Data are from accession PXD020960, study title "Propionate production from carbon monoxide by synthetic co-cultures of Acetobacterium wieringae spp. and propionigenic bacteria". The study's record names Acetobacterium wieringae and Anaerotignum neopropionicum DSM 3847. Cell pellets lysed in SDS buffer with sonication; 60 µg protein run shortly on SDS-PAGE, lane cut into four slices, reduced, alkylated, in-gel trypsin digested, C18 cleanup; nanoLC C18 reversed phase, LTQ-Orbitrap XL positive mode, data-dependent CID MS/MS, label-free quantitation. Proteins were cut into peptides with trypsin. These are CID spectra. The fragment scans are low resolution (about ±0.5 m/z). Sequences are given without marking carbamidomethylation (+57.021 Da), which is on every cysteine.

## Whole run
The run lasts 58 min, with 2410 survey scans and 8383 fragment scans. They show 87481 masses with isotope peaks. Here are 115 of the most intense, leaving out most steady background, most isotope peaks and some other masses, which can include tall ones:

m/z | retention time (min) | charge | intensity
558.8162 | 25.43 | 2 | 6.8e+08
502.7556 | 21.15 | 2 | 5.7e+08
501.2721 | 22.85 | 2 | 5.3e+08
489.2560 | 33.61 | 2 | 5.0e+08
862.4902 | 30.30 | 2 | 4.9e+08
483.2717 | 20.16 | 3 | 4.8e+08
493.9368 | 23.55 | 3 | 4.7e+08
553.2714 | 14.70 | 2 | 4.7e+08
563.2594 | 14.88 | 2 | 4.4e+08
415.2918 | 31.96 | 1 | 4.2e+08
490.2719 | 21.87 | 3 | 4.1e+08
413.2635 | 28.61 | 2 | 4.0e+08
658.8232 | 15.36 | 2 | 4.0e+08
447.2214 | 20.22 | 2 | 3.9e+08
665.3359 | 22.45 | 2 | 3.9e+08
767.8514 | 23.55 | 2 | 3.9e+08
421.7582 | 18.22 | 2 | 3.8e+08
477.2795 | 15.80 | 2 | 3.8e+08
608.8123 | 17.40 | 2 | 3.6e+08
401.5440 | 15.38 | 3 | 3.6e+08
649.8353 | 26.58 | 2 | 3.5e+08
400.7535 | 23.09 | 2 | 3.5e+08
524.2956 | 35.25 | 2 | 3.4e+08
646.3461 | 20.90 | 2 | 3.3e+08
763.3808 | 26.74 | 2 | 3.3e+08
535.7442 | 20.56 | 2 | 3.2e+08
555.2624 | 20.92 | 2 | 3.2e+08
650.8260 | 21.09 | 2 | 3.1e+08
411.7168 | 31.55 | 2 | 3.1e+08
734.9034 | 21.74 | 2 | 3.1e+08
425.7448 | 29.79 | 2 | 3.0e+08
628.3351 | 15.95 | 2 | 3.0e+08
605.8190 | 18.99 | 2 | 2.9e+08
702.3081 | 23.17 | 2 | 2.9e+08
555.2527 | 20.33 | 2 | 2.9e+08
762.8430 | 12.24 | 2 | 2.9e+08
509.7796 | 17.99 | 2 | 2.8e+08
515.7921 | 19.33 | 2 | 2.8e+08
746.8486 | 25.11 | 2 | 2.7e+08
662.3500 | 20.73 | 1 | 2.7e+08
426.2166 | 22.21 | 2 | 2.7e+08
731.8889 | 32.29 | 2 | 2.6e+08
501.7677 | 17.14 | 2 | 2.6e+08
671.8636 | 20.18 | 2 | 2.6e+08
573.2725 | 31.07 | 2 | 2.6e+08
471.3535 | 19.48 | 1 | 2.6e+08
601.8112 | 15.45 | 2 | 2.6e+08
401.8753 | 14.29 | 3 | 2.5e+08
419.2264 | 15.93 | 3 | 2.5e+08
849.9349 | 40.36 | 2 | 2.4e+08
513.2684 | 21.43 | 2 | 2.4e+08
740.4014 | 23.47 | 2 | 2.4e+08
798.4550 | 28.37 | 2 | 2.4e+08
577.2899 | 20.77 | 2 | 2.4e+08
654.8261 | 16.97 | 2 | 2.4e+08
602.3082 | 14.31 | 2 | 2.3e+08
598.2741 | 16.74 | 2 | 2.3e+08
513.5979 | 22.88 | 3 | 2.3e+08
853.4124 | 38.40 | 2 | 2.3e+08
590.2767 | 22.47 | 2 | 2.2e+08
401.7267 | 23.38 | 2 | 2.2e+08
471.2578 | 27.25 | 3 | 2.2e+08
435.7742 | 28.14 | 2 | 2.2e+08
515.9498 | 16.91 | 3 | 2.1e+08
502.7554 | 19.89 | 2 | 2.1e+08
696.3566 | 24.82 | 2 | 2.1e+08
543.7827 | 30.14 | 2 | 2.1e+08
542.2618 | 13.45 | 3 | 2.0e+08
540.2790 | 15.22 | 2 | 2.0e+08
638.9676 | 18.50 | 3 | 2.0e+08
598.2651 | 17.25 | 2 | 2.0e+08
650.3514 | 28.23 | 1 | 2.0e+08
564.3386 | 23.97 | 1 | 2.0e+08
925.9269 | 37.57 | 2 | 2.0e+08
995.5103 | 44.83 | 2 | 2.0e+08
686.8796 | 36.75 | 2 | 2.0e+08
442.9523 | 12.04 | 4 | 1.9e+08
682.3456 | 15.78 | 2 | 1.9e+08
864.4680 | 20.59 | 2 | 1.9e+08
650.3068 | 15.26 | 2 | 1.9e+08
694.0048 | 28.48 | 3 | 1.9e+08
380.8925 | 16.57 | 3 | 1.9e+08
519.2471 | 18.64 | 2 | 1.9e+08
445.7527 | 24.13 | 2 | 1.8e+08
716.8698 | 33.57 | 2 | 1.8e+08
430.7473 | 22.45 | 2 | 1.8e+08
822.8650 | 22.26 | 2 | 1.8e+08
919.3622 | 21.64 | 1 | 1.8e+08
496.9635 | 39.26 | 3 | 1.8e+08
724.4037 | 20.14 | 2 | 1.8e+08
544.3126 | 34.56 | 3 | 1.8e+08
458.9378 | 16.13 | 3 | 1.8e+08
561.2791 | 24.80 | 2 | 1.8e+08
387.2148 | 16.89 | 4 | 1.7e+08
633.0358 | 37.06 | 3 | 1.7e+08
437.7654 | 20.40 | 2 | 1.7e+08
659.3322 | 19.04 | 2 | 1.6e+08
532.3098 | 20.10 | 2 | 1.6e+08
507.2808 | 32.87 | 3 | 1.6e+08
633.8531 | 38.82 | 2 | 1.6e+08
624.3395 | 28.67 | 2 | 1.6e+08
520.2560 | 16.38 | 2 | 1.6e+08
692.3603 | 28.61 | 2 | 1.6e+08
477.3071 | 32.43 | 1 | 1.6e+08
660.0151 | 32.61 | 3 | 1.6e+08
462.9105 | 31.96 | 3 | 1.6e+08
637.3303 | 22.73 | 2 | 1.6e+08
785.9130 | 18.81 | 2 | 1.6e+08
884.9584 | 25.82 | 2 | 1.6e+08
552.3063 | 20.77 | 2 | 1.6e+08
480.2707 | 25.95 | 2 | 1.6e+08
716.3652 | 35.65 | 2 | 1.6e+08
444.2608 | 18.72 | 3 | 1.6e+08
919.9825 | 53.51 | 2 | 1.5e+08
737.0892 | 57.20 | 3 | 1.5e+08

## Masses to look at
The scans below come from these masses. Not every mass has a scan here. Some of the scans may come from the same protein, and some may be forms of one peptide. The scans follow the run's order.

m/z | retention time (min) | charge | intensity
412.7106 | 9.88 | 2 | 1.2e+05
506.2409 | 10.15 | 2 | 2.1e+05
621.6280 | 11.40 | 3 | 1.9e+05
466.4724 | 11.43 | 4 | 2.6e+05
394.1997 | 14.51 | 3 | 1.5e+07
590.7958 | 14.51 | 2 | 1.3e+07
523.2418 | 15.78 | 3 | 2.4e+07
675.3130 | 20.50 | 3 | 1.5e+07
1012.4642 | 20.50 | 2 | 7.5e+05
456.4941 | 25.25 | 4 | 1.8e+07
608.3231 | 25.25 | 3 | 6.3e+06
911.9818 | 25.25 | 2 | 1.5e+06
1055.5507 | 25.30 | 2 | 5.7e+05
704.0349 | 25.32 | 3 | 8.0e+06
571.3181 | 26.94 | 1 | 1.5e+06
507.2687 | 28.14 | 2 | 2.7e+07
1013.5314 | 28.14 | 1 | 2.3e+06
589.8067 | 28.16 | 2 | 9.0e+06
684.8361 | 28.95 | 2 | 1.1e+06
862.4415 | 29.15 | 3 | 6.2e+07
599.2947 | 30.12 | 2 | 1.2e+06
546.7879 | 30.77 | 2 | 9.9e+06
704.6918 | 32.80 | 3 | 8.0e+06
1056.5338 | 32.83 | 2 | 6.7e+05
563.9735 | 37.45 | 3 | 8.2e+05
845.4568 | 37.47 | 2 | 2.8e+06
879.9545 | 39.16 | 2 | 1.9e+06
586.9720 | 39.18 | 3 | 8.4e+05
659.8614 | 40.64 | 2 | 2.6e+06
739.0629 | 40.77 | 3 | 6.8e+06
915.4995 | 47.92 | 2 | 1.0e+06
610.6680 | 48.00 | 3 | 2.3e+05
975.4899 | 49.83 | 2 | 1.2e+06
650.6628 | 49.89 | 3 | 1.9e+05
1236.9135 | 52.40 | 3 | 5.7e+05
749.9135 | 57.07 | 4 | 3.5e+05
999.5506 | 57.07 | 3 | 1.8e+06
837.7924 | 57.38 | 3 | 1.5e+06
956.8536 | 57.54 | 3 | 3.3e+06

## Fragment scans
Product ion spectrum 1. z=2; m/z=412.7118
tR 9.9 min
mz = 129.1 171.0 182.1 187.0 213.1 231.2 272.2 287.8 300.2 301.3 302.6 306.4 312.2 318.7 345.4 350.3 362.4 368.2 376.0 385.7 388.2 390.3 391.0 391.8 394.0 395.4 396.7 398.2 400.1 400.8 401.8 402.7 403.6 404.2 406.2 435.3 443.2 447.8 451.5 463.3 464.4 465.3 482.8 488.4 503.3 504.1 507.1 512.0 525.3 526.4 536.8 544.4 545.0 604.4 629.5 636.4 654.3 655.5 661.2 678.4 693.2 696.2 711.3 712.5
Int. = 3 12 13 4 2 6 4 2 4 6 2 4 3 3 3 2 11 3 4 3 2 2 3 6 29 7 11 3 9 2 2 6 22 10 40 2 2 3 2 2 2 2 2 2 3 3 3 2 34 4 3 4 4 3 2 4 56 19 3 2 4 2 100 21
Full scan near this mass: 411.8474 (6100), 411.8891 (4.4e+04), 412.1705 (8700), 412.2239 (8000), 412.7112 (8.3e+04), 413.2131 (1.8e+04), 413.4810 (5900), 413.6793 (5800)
Leading candidate: IGEYSQK
Estimated probability: 0.99
Peak annotations: 711.3 [y6], 654.3 [y5], 525.3 [y4], 403.6 [precursor-H2O²⁺], 712.5 [y6 iso1], 655.5 [y5 iso1], 171.0 [b2], 362.4 [y3], 526.4 [y4 iso1], 300.2 [b3], 636.4 [y5-H2O], 272.2 [a3], 129.1 [y1-H2O], 463.3 [b4], 678.4 [b6], 435.3 [a4]

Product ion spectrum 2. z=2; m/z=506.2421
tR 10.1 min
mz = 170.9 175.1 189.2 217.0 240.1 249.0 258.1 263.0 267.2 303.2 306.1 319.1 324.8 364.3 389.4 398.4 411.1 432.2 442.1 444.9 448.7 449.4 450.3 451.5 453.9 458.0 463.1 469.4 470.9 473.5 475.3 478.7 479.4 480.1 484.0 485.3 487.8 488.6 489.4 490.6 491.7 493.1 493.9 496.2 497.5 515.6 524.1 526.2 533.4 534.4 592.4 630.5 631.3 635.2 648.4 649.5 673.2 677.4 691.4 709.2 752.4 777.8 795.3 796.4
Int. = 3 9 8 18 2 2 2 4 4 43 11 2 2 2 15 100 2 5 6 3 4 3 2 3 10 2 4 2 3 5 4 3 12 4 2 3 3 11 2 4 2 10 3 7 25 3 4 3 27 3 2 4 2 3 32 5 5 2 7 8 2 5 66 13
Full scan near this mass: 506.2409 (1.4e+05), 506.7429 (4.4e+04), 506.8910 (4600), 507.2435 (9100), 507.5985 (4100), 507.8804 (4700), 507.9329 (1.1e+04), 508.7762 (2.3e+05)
Leading candidate: SEFDTEKR
Estimated probability: 0.99
Peak annotations: 398.4 [y6²⁺], 795.3 [y6], 303.2 [y2], 648.4 [y5], 533.4 [y4], 497.5 [precursor-H2O²⁺], 217.0 [b2], 389.4 [y6-H2O²⁺], 796.4 [y6 iso1], 479.4 [b4], 453.9 [y7-H2O²⁺], 175.1 [y1], 189.2 [a2], 709.2 [b6], 432.2 [y3], 649.5 [y5 iso1], 534.4 [y4 iso1]

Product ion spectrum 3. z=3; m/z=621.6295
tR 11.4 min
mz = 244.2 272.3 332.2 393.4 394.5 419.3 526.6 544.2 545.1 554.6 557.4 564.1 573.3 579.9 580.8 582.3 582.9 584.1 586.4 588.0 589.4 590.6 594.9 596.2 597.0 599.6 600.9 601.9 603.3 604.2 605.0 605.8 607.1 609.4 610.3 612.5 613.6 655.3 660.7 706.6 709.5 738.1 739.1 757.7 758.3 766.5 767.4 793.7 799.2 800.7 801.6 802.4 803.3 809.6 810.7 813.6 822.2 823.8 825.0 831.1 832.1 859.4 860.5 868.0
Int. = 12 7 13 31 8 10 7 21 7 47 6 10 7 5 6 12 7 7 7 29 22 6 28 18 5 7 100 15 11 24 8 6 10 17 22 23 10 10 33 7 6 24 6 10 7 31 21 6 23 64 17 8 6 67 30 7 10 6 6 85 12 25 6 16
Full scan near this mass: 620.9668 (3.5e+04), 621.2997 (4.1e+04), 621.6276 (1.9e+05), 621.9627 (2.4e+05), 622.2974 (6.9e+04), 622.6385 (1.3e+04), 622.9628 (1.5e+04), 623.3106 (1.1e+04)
Leading candidate: TTGEGYKGM[Oxidation]LHQPDANK
Estimated probability: 0.99
Peak annotations: 831.1 [y15²⁺], 809.6 [y7], 554.6 [y15³⁺], 660.7 [b12²⁺], 766.5 [b14²⁺], 810.7 [y7 iso1], 738.1 [y13²⁺], 609.4 [b6], 332.2 [y3], 244.2 [y2-NH3], 757.7 [b14-H2O²⁺], 564.1 [y10²⁺], 419.3 [y11³⁺]

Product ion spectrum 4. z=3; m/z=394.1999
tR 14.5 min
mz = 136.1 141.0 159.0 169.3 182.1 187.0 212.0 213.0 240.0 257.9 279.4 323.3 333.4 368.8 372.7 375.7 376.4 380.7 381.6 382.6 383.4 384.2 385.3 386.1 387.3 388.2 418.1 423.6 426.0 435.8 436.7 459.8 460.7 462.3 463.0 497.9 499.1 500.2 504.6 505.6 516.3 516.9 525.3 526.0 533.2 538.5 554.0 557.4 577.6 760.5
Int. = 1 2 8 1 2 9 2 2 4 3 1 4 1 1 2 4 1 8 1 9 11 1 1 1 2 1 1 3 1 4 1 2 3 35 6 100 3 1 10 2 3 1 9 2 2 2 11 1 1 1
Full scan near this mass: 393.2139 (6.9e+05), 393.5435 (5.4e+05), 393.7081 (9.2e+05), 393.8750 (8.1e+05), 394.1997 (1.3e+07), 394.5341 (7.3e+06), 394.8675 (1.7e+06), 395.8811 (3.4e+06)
Leading candidate: DAAYDIEGAKK
Estimated probability: 0.99
Peak annotations: 497.9 [y9²⁺], 462.3 [y8²⁺], 187.0 [b2], 159.0 [a2], 323.3 [y6²⁺], 240.0 [b3-H2O]

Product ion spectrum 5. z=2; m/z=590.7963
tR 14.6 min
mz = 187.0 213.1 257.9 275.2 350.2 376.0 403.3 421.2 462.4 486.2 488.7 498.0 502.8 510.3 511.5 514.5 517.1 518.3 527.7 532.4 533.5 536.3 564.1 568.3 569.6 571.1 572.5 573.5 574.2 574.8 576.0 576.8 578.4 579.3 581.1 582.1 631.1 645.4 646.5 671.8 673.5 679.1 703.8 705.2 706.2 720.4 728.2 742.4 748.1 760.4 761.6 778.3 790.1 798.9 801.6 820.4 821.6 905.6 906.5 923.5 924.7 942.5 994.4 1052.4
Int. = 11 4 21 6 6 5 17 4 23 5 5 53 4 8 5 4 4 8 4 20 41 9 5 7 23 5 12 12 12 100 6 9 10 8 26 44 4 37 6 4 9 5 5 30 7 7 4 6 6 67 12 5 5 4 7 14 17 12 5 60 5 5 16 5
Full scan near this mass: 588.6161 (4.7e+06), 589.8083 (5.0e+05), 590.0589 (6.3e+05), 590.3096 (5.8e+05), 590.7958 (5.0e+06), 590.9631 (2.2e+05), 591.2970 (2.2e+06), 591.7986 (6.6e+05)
The same neutral mass as scan 4, at another charge and at about the same time. Recurring here: scan 4's b2, y8²⁺ and y9²⁺.
Leading candidate: DAAYDIEGAKK
Estimated probability: 0.99
Peak annotations: 760.4 [y7], 923.5 [y8], 498.0 [y9²⁺], 582.1 [precursor-H2O²⁺], 533.5 [y10²⁺], 645.4 [y6], 462.4 [y8²⁺], 257.9 [y5-H2O²⁺ or b3], 532.4 [y5], 403.3 [y4], 994.4 [y9], 761.6 [y7 iso1], 187.0 [b2], 536.3 [b5], 742.4 [y7-H2O], 646.5 [y6 iso1], 275.2 [y2], 778.3 [b7], 421.2 [b4]

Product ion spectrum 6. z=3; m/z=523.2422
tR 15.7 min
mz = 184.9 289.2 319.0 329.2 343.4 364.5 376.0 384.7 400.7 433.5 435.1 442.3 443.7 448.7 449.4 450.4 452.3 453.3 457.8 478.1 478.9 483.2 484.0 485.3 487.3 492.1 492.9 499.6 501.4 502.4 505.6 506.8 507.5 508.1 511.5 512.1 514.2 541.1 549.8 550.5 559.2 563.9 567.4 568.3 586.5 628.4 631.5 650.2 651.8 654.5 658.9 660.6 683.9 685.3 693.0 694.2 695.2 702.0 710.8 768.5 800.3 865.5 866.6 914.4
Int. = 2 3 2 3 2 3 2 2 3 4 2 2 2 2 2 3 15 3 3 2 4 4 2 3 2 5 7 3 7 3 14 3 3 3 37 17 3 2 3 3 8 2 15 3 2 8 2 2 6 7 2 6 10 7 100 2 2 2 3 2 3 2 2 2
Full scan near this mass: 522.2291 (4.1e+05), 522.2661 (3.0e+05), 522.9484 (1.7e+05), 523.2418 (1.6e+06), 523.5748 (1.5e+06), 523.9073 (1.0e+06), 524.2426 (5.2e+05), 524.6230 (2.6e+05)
Leading candidate: FTTHVVDNSDYNR
Estimated probability: 0.99
Peak annotations: 567.4 [y4], 452.3 [y3], 559.2 [b10²⁺], 685.3 [b6], 654.5 [y5], 501.4 [b9²⁺], 457.8 [b8²⁺], 710.8 [y12²⁺], 800.3 [b7], 289.2 [y2], 453.3 [y3 iso1], 914.4 [b8], 586.5 [b5], 487.3 [b4], 768.5 [y6]

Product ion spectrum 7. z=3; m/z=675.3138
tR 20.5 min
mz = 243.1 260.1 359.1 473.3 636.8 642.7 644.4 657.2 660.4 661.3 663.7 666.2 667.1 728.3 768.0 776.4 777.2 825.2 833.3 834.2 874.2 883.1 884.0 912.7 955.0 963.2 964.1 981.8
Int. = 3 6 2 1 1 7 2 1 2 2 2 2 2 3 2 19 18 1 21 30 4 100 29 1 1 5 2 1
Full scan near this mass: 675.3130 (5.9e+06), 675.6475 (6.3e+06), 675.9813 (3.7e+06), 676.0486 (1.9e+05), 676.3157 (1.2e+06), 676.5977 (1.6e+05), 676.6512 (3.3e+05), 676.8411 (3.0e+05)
Leading candidate: VCVNPGNEELESYEKEK
Estimated probability: 0.90
Peak annotations: 883.1 [y15²⁺], 833.3 [y14²⁺], 776.4 [y13²⁺], 260.1 [b2], 963.2 [y16²⁺], 243.1 [b2-NH3], 728.3 [y12²⁺], 359.1 [b3]

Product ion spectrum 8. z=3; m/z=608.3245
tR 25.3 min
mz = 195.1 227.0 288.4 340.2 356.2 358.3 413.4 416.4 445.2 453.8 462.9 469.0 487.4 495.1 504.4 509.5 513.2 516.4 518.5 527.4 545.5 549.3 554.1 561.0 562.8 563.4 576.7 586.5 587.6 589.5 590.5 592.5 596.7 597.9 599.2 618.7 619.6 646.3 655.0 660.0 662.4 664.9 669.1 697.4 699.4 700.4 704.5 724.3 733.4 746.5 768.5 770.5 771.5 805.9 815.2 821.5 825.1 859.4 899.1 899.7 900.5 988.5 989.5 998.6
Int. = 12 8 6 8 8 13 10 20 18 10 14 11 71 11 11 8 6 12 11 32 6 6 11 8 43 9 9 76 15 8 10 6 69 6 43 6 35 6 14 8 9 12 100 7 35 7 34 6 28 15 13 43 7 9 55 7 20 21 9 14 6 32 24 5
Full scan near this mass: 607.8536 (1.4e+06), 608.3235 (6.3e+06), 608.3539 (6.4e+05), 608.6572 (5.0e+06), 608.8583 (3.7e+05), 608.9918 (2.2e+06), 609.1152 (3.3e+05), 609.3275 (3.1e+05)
Leading candidate: GHYHSDKVEALVAQLR
Estimated probability: 0.99
Peak annotations: 669.1 [b12²⁺], 586.5 [y5], 487.4 [y4], 815.2 [y14²⁺], 562.8 [b10²⁺], 770.5 [y7], 619.6 [b11²⁺], 699.4 [y6], 704.5 [b13²⁺], 527.4 [b9²⁺], 733.4 [y13²⁺], 416.4 [y3], 825.1 [b15²⁺], 587.6 [y5 iso1], 899.7 [y8], 462.9 [b8²⁺], 768.5 [b14²⁺], 358.3 [b3], 195.1 [b2], 664.9 [y12²⁺], 518.5 [b9-H2O²⁺], 495.1 [b4], 413.4 [b7²⁺ or b11³⁺], 340.2 [b3-H2O], 660.0 [b12-H2O²⁺], 697.4 [b6], 771.5 [y7 iso1], 700.4 [y6 iso1], 288.4 [y2], 998.6 [y9]

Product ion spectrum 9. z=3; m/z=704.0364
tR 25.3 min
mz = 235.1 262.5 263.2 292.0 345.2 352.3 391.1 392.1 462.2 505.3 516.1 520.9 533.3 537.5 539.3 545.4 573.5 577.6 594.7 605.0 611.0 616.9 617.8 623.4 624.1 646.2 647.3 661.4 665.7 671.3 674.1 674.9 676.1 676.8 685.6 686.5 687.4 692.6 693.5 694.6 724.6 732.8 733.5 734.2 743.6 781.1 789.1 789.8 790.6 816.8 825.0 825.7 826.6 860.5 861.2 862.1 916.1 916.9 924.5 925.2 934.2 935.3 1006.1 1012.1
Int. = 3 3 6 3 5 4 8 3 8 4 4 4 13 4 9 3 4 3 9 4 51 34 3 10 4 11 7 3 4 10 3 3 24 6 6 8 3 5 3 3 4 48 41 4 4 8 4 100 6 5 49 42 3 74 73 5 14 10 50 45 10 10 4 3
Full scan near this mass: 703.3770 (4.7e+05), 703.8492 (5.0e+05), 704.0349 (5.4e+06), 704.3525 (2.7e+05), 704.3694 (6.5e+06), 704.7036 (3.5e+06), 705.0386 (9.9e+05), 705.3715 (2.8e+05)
Leading candidate: VYQAALNYNSAVIKDDAVR
Estimated probability: 0.99
Peak annotations: 789.8 [y14²⁺], 860.5 [y16²⁺], 924.5 [y17²⁺], 825.0 [y15²⁺], 732.8 [y13²⁺], 616.9 [y17³⁺], 676.1 [y12²⁺], 533.3 [b5], 646.2 [b6], 671.3 [y18³⁺], 594.7 [y11²⁺], 462.2 [b4], 686.5 [y6-NH3], 391.1 [b3], 263.2 [b2], 345.2 [y3], 1006.1 [y18²⁺], 537.5 [y10²⁺], 235.1 [a2], 687.4 [y6-NH3 iso1]

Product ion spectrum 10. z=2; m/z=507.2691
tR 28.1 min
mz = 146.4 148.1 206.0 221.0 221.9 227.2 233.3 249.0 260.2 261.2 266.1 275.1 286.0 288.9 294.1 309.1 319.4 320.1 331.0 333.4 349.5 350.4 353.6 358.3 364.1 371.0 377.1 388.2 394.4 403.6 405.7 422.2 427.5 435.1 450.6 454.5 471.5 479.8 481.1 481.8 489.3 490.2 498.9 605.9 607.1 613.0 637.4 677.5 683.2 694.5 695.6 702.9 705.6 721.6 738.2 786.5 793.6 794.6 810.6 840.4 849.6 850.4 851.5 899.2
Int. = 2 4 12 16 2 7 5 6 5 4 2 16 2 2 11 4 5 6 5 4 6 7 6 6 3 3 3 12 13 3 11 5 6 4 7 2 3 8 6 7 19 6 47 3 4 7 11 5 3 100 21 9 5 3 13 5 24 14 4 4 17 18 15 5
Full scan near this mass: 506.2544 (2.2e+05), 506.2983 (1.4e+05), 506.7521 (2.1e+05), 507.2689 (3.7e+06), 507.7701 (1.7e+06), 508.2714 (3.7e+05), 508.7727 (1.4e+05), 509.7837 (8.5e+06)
Leading candidate: YGVGETLFK
Estimated probability: 0.99
Peak annotations: 694.5 [y6], 793.6 [y7], 695.6 [y6 iso1], 850.4 [y8], 849.6 [b8-H2O], 221.0 [b2], 794.6 [y7 iso1], 388.2 [y7-H2O²⁺], 294.1 [y2], 637.4 [y5], 320.1 [b3], 377.1 [b4]

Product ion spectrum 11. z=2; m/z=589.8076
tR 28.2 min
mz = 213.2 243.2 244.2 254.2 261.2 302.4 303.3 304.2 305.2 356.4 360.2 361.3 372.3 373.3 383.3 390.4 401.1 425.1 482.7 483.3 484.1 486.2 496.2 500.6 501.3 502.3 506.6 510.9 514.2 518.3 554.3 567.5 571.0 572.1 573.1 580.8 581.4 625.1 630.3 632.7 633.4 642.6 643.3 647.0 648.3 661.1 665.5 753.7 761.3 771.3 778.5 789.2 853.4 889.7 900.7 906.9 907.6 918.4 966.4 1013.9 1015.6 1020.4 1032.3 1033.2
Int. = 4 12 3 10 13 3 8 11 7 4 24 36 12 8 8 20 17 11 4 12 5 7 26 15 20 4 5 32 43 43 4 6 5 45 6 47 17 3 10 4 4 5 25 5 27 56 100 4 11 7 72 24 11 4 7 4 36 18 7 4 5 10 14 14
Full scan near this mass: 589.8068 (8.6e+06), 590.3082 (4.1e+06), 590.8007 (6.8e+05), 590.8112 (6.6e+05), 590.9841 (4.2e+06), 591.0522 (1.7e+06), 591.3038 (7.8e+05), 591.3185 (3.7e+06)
Leading candidate: ASLELFQENK
Estimated probability: 0.99
Peak annotations: 665.5 [y5], 778.5 [y6], 661.1 [b6], 580.8 [precursor-H2O²⁺], 518.3 [y4], 514.2 [b5], 907.6 [y7], 510.9 [y8²⁺], 648.3 [y5-NH3], 496.2 [b5-H2O], 643.3 [b6-H2O], 789.2 [b7], 501.3 [y4-NH3], 390.4 [y3], 918.4 [b8], 401.1 [b4], 1032.3 [b9], 261.2 [y2], 372.3 [y3-H2O], 243.2 [y2-H2O], 761.3 [y6-NH3 or a7], 254.2 [b3-H2O], 1020.4 [y8], 383.3 [b4-H2O], 771.3 [b7-H2O], 502.3 [y4-NH3 iso1], 633.4 [a6], 554.3 [y9²⁺]

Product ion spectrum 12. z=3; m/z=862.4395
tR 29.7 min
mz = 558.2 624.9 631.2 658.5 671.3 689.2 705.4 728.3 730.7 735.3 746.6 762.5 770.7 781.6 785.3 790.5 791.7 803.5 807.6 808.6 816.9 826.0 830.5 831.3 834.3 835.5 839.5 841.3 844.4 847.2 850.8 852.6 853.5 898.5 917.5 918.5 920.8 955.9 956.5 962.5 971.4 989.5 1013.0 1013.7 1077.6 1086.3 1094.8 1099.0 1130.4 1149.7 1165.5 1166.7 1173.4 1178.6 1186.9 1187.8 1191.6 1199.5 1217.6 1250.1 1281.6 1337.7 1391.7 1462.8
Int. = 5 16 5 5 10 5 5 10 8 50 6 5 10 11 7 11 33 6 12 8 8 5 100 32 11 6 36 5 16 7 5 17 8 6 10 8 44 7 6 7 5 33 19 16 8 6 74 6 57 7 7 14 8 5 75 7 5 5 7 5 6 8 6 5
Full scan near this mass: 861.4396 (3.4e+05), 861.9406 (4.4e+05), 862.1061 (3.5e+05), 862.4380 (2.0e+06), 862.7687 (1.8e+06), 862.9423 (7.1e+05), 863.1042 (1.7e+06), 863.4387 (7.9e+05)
Leading candidate: no reliable match

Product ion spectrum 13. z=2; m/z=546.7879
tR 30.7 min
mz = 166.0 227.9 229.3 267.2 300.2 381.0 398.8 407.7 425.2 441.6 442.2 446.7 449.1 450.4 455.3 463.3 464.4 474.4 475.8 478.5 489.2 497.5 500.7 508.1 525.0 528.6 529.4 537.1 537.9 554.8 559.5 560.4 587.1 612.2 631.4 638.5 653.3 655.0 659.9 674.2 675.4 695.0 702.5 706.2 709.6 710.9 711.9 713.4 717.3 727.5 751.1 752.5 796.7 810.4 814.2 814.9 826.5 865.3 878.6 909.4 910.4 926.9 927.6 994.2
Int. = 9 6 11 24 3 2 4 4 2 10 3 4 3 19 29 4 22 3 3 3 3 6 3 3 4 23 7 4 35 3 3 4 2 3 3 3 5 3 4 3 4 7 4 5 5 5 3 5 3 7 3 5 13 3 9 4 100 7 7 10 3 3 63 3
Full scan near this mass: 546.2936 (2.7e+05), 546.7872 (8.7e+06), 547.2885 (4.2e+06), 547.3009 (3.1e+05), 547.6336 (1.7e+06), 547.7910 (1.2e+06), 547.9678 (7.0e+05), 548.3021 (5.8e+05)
Leading candidate: INLRDDVTF
Estimated probability: 0.99
Peak annotations: 826.5 [b7], 927.6 [b8], 537.9 [precursor-H2O²⁺], 267.2 [y2], 464.4 [b8²⁺], 909.4 [b8-H2O], 166.0 [y1], 727.5 [b6], 497.5 [b4], 752.5 [y6], 463.3 [y4-H2O], 910.4 [b8-H2O iso1]

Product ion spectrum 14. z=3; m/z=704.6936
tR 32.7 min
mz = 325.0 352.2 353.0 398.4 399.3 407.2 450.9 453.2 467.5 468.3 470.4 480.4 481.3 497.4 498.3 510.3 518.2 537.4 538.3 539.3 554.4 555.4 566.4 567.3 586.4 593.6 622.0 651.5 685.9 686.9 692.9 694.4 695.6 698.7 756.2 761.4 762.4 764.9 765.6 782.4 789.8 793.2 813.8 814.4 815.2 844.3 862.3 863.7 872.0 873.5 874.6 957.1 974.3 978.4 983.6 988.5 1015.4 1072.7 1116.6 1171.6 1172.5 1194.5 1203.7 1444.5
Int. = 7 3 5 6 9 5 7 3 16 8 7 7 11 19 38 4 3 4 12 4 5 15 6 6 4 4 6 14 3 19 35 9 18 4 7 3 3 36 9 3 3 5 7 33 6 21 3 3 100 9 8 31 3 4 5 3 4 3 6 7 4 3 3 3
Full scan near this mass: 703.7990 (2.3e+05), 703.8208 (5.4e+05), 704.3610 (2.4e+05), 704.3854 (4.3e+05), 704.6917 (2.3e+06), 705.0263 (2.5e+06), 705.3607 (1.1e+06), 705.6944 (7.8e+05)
Leading candidate: QAGIDVQVNATDSYKDFLK
Estimated probability: 0.99
Peak annotations: 872.0 [y15²⁺], 498.3 [b10²⁺], 764.9 [y13²⁺], 814.4 [y14²⁺], 957.1 [y17²⁺], 844.3 [b16-H2O²⁺], 651.5 [y11²⁺], 694.4 [b7-H2O], 450.9 [y7²⁺], 567.3 [b6-NH3], 1116.6 [y9], 1015.4 [y8], 352.2 [b4-H2O]

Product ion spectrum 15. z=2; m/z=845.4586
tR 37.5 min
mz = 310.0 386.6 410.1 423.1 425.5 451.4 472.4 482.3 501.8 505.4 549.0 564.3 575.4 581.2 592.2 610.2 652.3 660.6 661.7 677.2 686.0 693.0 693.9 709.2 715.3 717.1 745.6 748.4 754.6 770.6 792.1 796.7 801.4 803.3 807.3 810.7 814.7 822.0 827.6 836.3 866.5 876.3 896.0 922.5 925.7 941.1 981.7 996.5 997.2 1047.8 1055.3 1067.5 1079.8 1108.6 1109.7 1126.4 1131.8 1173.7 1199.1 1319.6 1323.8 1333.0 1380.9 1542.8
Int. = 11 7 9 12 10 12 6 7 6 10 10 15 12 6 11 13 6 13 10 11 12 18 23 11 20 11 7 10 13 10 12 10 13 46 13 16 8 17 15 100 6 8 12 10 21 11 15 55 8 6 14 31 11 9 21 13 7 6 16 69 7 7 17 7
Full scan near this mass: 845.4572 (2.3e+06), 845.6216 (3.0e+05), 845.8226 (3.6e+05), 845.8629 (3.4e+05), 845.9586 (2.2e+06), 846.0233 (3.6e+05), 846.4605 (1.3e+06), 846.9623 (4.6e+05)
Leading candidate: QELPLLAESVQATYK
Estimated probability: 0.99
Peak annotations: 836.3 [precursor-H2O²⁺], 1319.6 [y12], 996.5 [y9], 925.7 [y8], 1109.7 [y10], 1380.9 [b13], 981.7 [b9], 564.3 [b5-NH3], 660.6 [y12²⁺], 610.2 [y5], 451.4 [b4-NH3], 709.2 [y6], 717.1 [y13²⁺], 310.0 [y2], 748.4 [b7-NH3], 482.3 [y4], 866.5 [a8], 581.2 [b5]

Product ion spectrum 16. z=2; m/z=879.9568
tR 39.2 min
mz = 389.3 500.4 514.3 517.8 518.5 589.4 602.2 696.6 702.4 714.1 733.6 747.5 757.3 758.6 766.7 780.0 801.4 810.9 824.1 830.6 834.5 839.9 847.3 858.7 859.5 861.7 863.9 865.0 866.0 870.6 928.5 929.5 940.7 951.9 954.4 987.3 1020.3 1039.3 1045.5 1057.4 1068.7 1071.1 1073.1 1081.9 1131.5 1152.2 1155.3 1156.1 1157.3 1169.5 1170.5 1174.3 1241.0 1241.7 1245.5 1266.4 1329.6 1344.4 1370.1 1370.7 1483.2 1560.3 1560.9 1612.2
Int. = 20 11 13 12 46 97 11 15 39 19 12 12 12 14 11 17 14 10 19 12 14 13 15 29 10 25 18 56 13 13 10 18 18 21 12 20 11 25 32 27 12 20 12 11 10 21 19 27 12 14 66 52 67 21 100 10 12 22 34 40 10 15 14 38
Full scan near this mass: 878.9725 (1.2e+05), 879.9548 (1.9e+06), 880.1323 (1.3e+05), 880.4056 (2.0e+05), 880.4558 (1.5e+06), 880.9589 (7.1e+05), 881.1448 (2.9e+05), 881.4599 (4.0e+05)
Leading candidate: VVSEVAEDEVLAELEK
Estimated probability: 0.99
Peak annotations: 1245.5 [y11], 589.4 [y5], 1170.5 [b11], 1174.3 [y10], 518.5 [y4], 1370.7 [b13], 702.4 [y6], 1045.5 [y9], 1057.4 [b10], 1241.7 [b12], 389.3 [y3], 714.1 [b7], 1560.9 [y14], 801.4 [y7], 514.3 [b5], 830.6 [y15²⁺]

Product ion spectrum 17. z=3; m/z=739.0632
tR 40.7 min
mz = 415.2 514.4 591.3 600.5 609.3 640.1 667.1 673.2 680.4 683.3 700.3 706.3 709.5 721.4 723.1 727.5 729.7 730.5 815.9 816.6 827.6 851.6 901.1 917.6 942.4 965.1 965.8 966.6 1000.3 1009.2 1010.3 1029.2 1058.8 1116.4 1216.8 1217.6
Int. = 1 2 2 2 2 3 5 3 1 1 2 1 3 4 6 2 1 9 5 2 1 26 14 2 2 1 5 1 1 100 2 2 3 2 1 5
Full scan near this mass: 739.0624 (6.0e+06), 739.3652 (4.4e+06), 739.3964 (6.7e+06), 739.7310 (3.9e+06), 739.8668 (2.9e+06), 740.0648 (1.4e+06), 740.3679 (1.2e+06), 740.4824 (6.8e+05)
Leading candidate: VVSEVAEDEVLAELEKVQTK
Estimated probability: 0.90
Peak annotations: 1009.2 [y18²⁺], 851.6 [y15²⁺], 901.1 [y16²⁺], 815.9 [y14²⁺], 965.8 [y17²⁺], 1058.8 [y19²⁺], 673.2 [y18³⁺]

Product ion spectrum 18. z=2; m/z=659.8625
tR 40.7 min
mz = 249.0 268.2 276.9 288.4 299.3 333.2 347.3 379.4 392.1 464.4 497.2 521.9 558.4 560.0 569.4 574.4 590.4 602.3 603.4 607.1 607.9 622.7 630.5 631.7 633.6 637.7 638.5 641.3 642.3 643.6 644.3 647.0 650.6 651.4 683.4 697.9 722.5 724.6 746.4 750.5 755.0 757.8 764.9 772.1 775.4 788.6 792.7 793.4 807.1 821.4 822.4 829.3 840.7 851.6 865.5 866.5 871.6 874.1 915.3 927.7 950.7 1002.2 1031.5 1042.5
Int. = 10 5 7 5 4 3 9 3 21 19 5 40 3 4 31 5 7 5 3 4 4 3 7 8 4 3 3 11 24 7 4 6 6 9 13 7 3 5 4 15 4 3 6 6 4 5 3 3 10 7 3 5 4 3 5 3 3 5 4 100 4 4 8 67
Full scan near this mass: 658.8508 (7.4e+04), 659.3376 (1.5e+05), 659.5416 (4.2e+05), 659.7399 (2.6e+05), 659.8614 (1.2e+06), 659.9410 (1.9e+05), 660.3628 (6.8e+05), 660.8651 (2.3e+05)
Leading candidate: LYDPFNPAILR
Estimated probability: 0.99
Peak annotations: 927.7 [y8], 1042.5 [y9], 521.9 [y9²⁺], 569.4 [y5], 392.1 [b3], 464.4 [y8²⁺], 750.5 [b6], 683.4 [y6], 249.0 [a2], 1031.5 [b9], 829.3 [b7-H2O], 288.4 [y2]

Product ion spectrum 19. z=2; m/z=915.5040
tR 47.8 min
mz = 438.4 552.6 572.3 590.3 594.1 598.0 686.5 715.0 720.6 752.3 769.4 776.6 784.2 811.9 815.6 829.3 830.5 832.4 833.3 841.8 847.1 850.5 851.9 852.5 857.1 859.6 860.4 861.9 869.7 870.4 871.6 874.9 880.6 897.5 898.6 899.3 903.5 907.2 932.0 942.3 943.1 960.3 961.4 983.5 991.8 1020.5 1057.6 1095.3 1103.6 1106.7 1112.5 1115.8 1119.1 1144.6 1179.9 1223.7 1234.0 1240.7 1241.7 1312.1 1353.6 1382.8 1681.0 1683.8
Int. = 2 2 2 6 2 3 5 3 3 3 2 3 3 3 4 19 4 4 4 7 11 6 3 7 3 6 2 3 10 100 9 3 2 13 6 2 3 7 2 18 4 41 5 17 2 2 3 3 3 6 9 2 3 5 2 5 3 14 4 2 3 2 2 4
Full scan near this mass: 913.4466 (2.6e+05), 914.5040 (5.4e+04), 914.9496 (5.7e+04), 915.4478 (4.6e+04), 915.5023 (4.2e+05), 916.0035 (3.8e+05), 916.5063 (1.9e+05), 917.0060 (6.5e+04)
Leading candidate: SFELIQEIPSPSEILK
Estimated probability: 0.99
Peak annotations: 870.4 [y8], 960.3 [b8], 829.3 [b7-H2O], 983.5 [y9], 1240.7 [y11], 1112.5 [y10], 871.6 [y8 iso1], 852.5 [y8-H2O], 590.3 [b5], 1144.6 [b10], 686.5 [y6], 961.4 [b8 iso1], 1683.8 [b15], 1057.6 [b9]

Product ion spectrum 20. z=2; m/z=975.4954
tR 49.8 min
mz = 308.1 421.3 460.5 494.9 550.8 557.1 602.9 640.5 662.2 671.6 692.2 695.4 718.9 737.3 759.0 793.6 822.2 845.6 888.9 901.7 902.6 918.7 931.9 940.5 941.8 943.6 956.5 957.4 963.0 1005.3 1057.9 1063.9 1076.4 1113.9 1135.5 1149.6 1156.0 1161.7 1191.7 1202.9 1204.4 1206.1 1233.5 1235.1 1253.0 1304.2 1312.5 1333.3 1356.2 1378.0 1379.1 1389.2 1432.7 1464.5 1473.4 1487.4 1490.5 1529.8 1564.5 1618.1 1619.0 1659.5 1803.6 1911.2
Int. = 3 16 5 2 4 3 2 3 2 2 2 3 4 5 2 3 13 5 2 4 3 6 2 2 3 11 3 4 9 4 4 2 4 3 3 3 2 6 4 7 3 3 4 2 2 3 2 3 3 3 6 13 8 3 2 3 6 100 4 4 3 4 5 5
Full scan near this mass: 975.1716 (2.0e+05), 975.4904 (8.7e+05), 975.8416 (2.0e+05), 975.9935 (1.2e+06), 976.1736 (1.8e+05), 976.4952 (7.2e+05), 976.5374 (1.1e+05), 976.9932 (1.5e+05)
Leading candidate: M[Oxidation]CIPQIDENFLLEALK
Estimated probability: 0.99
Peak annotations: 1529.8 [y13], 421.3 [b3], 822.2 [y14²⁺], 1432.7 [y12], 1490.5 [b12], 460.5 [y4], 1803.6 [b15], 1076.4 [y9], 1191.7 [y10], 308.1 [b2]

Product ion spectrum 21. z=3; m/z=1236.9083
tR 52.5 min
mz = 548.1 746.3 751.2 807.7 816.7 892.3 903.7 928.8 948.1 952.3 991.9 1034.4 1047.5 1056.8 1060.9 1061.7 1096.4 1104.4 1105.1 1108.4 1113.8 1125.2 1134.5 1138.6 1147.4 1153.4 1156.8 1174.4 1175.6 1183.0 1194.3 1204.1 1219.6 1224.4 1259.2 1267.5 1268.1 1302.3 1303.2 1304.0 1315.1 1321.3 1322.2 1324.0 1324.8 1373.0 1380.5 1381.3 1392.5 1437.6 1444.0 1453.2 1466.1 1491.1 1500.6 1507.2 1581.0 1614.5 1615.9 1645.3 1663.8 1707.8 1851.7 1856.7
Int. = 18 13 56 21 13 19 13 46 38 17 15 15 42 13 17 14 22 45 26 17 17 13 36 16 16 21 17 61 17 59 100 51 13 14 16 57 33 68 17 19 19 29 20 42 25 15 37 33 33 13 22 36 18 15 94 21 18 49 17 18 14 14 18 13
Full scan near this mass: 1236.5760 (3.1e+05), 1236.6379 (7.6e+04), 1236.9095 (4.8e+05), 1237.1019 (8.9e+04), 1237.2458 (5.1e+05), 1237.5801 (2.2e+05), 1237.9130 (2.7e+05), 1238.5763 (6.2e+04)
Leading candidate: no reliable match

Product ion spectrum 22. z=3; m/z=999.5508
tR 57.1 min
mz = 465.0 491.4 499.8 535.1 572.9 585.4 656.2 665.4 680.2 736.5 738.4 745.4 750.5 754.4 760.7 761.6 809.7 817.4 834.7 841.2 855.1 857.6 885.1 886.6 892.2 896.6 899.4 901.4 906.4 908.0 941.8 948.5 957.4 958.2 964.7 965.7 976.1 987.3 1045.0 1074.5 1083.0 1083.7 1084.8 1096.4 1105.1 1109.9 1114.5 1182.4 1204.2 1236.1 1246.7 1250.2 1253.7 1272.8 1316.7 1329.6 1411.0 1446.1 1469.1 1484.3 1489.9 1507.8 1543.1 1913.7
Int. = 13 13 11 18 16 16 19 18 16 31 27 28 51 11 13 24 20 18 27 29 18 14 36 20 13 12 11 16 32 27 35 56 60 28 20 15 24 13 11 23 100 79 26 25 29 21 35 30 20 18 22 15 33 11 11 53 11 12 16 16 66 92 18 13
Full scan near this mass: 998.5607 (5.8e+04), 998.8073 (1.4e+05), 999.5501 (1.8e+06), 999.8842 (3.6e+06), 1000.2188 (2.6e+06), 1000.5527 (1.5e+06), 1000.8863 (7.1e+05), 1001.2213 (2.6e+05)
Leading candidate: KAQTSGTIIDVSQCPDLVPILAVVGSLSK
Estimated probability: 0.90
Peak annotations: 1507.8 [y15], 1083.7 [y11], 1489.9 [b14], 957.4 [b18²⁺], 948.5 [b18-H2O²⁺], 1329.6 [b13], 1114.5 [b11], 941.8 [y18²⁺], 1253.7 [b24²⁺], 736.5 [b14-H2O²⁺], 745.4 [b14²⁺ or y15-H2O²⁺], 908.0 [b17²⁺], 834.7 [y16²⁺], 1084.8 [y11 iso1], 656.2 [b7-H2O], 665.4 [b13²⁺], 1913.7 [b18], 491.4 [y5], 754.4 [y15²⁺], 1316.7 [b26-H2O²⁺]

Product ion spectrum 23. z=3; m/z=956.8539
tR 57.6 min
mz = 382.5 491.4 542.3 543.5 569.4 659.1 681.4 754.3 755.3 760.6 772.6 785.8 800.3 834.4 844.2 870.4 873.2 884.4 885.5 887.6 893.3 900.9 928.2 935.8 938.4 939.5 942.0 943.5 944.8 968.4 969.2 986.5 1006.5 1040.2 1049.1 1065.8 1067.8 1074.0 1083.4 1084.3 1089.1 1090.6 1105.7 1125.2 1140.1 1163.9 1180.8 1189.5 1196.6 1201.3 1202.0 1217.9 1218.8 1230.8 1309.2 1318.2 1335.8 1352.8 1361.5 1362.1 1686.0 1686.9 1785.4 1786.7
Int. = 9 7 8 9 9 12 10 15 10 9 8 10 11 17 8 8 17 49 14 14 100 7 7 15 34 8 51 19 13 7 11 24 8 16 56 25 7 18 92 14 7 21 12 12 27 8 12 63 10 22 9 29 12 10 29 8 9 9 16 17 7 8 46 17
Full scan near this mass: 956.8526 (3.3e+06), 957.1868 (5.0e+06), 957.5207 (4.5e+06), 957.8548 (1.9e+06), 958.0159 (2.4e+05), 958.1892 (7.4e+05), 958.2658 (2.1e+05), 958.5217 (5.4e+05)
Compared with scan 22, this peptide measures about 128.09 Da lighter. Shared peaks include scan 22's y5, y11 and y16²⁺. Shifted by that mass, divided by the ion's charge: that scan's b13 to 1201.3 (b12 here), b14 to 1361.5 (b13 here), b17²⁺ to 844.2 (b16²⁺ here), b18²⁺ to 893.3 (b17²⁺ here), b24²⁺ to 1189.5 (b23²⁺ here).
Leading candidate: AQTSGTIIDVSQCPDLVPILAVVGSLSK
Estimated probability: 0.90
Peak annotations: 893.3 [b17²⁺], 1083.4 [y11], 1189.5 [b23²⁺], 1049.1 [y20²⁺], 942.0 [y18²⁺ or b18²⁺], 884.4 [b17-H2O²⁺], 1217.9 [b24²⁺], 1309.2 [b26-H2O²⁺], 1140.1 [b22²⁺], 986.5 [y10 or b10], 1201.3 [b12], 1090.6 [b21²⁺], 873.2 [y9], 834.4 [y16²⁺], 1362.1 [b27²⁺], 1361.5 [b13], 754.3 [y15²⁺ or b8-H2O], 1084.3 [y11 iso1], 1105.7 [y21²⁺], 659.1 [b7], 1180.8 [b23-H2O²⁺], 681.4 [b13²⁺], 1352.8 [b27-H2O²⁺], 760.6 [y8], 844.2 [b16²⁺], 870.4 [b9-NH3], 1318.2 [b26²⁺], 542.3 [y11²⁺], 491.4 [y5]

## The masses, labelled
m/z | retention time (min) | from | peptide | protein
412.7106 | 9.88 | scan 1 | IGEYSQK | ilvK
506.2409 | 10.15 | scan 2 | SEFDTEKR | ABC transporter substrate-binding protein (A0A5D0WSV0)
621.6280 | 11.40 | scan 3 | TTGEGYKGM[Oxidation]LHQPDANK | aroG
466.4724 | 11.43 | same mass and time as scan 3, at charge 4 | TTGEGYKGM[Oxidation]LHQPDANK | aroG
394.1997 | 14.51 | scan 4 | DAAYDIEGAKK | ABC transporter substrate-binding protein (A0A5D0WSV0)
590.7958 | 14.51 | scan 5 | DAAYDIEGAKK | ABC transporter substrate-binding protein (A0A5D0WSV0)
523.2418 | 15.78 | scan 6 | FTTHVVDNSDYNR | ABC transporter substrate-binding protein (A0A5D0WSV0)
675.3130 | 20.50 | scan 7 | VCVNPGNEELESYEKEK | ptsI
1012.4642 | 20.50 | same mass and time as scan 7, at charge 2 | VCVNPGNEELESYEKEK | ptsI
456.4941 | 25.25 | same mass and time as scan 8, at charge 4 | GHYHSDKVEALVAQLR | ABC transporter substrate-binding protein (A0A5D0WSV0)
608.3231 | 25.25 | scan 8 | GHYHSDKVEALVAQLR | ABC transporter substrate-binding protein (A0A5D0WSV0)
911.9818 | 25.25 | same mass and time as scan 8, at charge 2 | GHYHSDKVEALVAQLR | ABC transporter substrate-binding protein (A0A5D0WSV0)
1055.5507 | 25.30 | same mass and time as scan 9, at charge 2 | VYQAALNYNSAVIKDDAVR | ABC transporter substrate-binding protein (A0A5D0WSV0)
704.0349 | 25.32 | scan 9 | VYQAALNYNSAVIKDDAVR | ABC transporter substrate-binding protein (A0A5D0WSV0)
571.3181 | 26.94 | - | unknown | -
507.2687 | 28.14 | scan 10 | YGVGETLFK | ABC transporter substrate-binding protein (A0A5D0WSV0)
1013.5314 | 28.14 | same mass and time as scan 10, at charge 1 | YGVGETLFK | ABC transporter substrate-binding protein (A0A5D0WSV0)
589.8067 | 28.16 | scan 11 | ASLELFQENK | ABC transporter substrate-binding protein (A0A5D0WSV0)
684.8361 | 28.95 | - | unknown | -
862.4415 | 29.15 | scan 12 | unknown | -
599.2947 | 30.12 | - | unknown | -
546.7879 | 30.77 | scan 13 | INLRDDVTF | ABC transporter substrate-binding protein (A0A5D0WSV0)
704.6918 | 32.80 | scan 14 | QAGIDVQVNATDSYKDFLK | ABC transporter substrate-binding protein (A0A5D0WSV0)
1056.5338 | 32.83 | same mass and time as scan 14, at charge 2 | QAGIDVQVNATDSYKDFLK | ABC transporter substrate-binding protein (A0A5D0WSV0)
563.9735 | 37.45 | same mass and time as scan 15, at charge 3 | QELPLLAESVQATYK | ABC transporter substrate-binding protein (A0A5D0WSV0)
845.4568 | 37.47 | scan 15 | QELPLLAESVQATYK | ABC transporter substrate-binding protein (A0A5D0WSV0)
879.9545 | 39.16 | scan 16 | VVSEVAEDEVLAELEK | tig
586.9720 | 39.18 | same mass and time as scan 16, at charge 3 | VVSEVAEDEVLAELEK | tig
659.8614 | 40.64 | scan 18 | LYDPFNPAILR | ptsI
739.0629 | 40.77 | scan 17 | VVSEVAEDEVLAELEKVQTK | tig
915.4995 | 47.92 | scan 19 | SFELIQEIPSPSEILK | aroG
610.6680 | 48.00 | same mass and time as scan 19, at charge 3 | SFELIQEIPSPSEILK | aroG
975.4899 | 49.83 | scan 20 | M[Oxidation]CIPQIDENFLLEALK | ilvK
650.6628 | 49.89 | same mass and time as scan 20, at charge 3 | M[Oxidation]CIPQIDENFLLEALK | ilvK
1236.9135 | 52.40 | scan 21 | unknown | -
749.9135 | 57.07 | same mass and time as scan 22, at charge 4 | KAQTSGTIIDVSQCPDLVPILAVVGSLSK | aroA
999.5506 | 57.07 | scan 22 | KAQTSGTIIDVSQCPDLVPILAVVGSLSK | aroA
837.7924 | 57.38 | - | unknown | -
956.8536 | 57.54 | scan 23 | AQTSGTIIDVSQCPDLVPILAVVGSLSK | aroA

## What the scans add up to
- Scans 1 and 20: 2 peptides of Branched-chain-amino-acid aminotransferase (ilvK, A0A1F2PJQ0). These scans cover residues 100-115 and 324-330 of its 353 residues.
- Scans 2, 4, 5, 6, 8, 9, 10, 11, 13, 14 and 15: 10 peptides of ABC transporter substrate-binding protein (FXB42_05085, A0A5D0WSV0). These scans cover residues 68-76, 101-109, 248-257, 269-287, 328-338, 372-405 and 428-464 of its 518 residues.
- Scans 3 and 19: 2 peptides of Phospho-2-dehydro-3-deoxyheptonate aldolase (aroG, A0A1F2PJR4). These scans cover residues 2-17 and 93-109 of its 342 residues.
- Scans 7 and 18: 2 peptides of Phosphoenolpyruvate-protein phosphotransferase (ptsI, A0A1F2PG68). These scans cover residues 227-243 and 473-483 of its 577 residues.
- Scans 16 and 17: 2 peptides of Trigger factor (tig, A0A136WDY1, Anaerotignum neopropionicum). These scans cover residues 129-148 of its 433 residues.
- Scans 22 and 23: 2 peptides of 3-phosphoshikimate 1-carboxyvinyltransferase (aroA, A0A5D0WP72). These scans cover residues 296-324 of its 433 residues.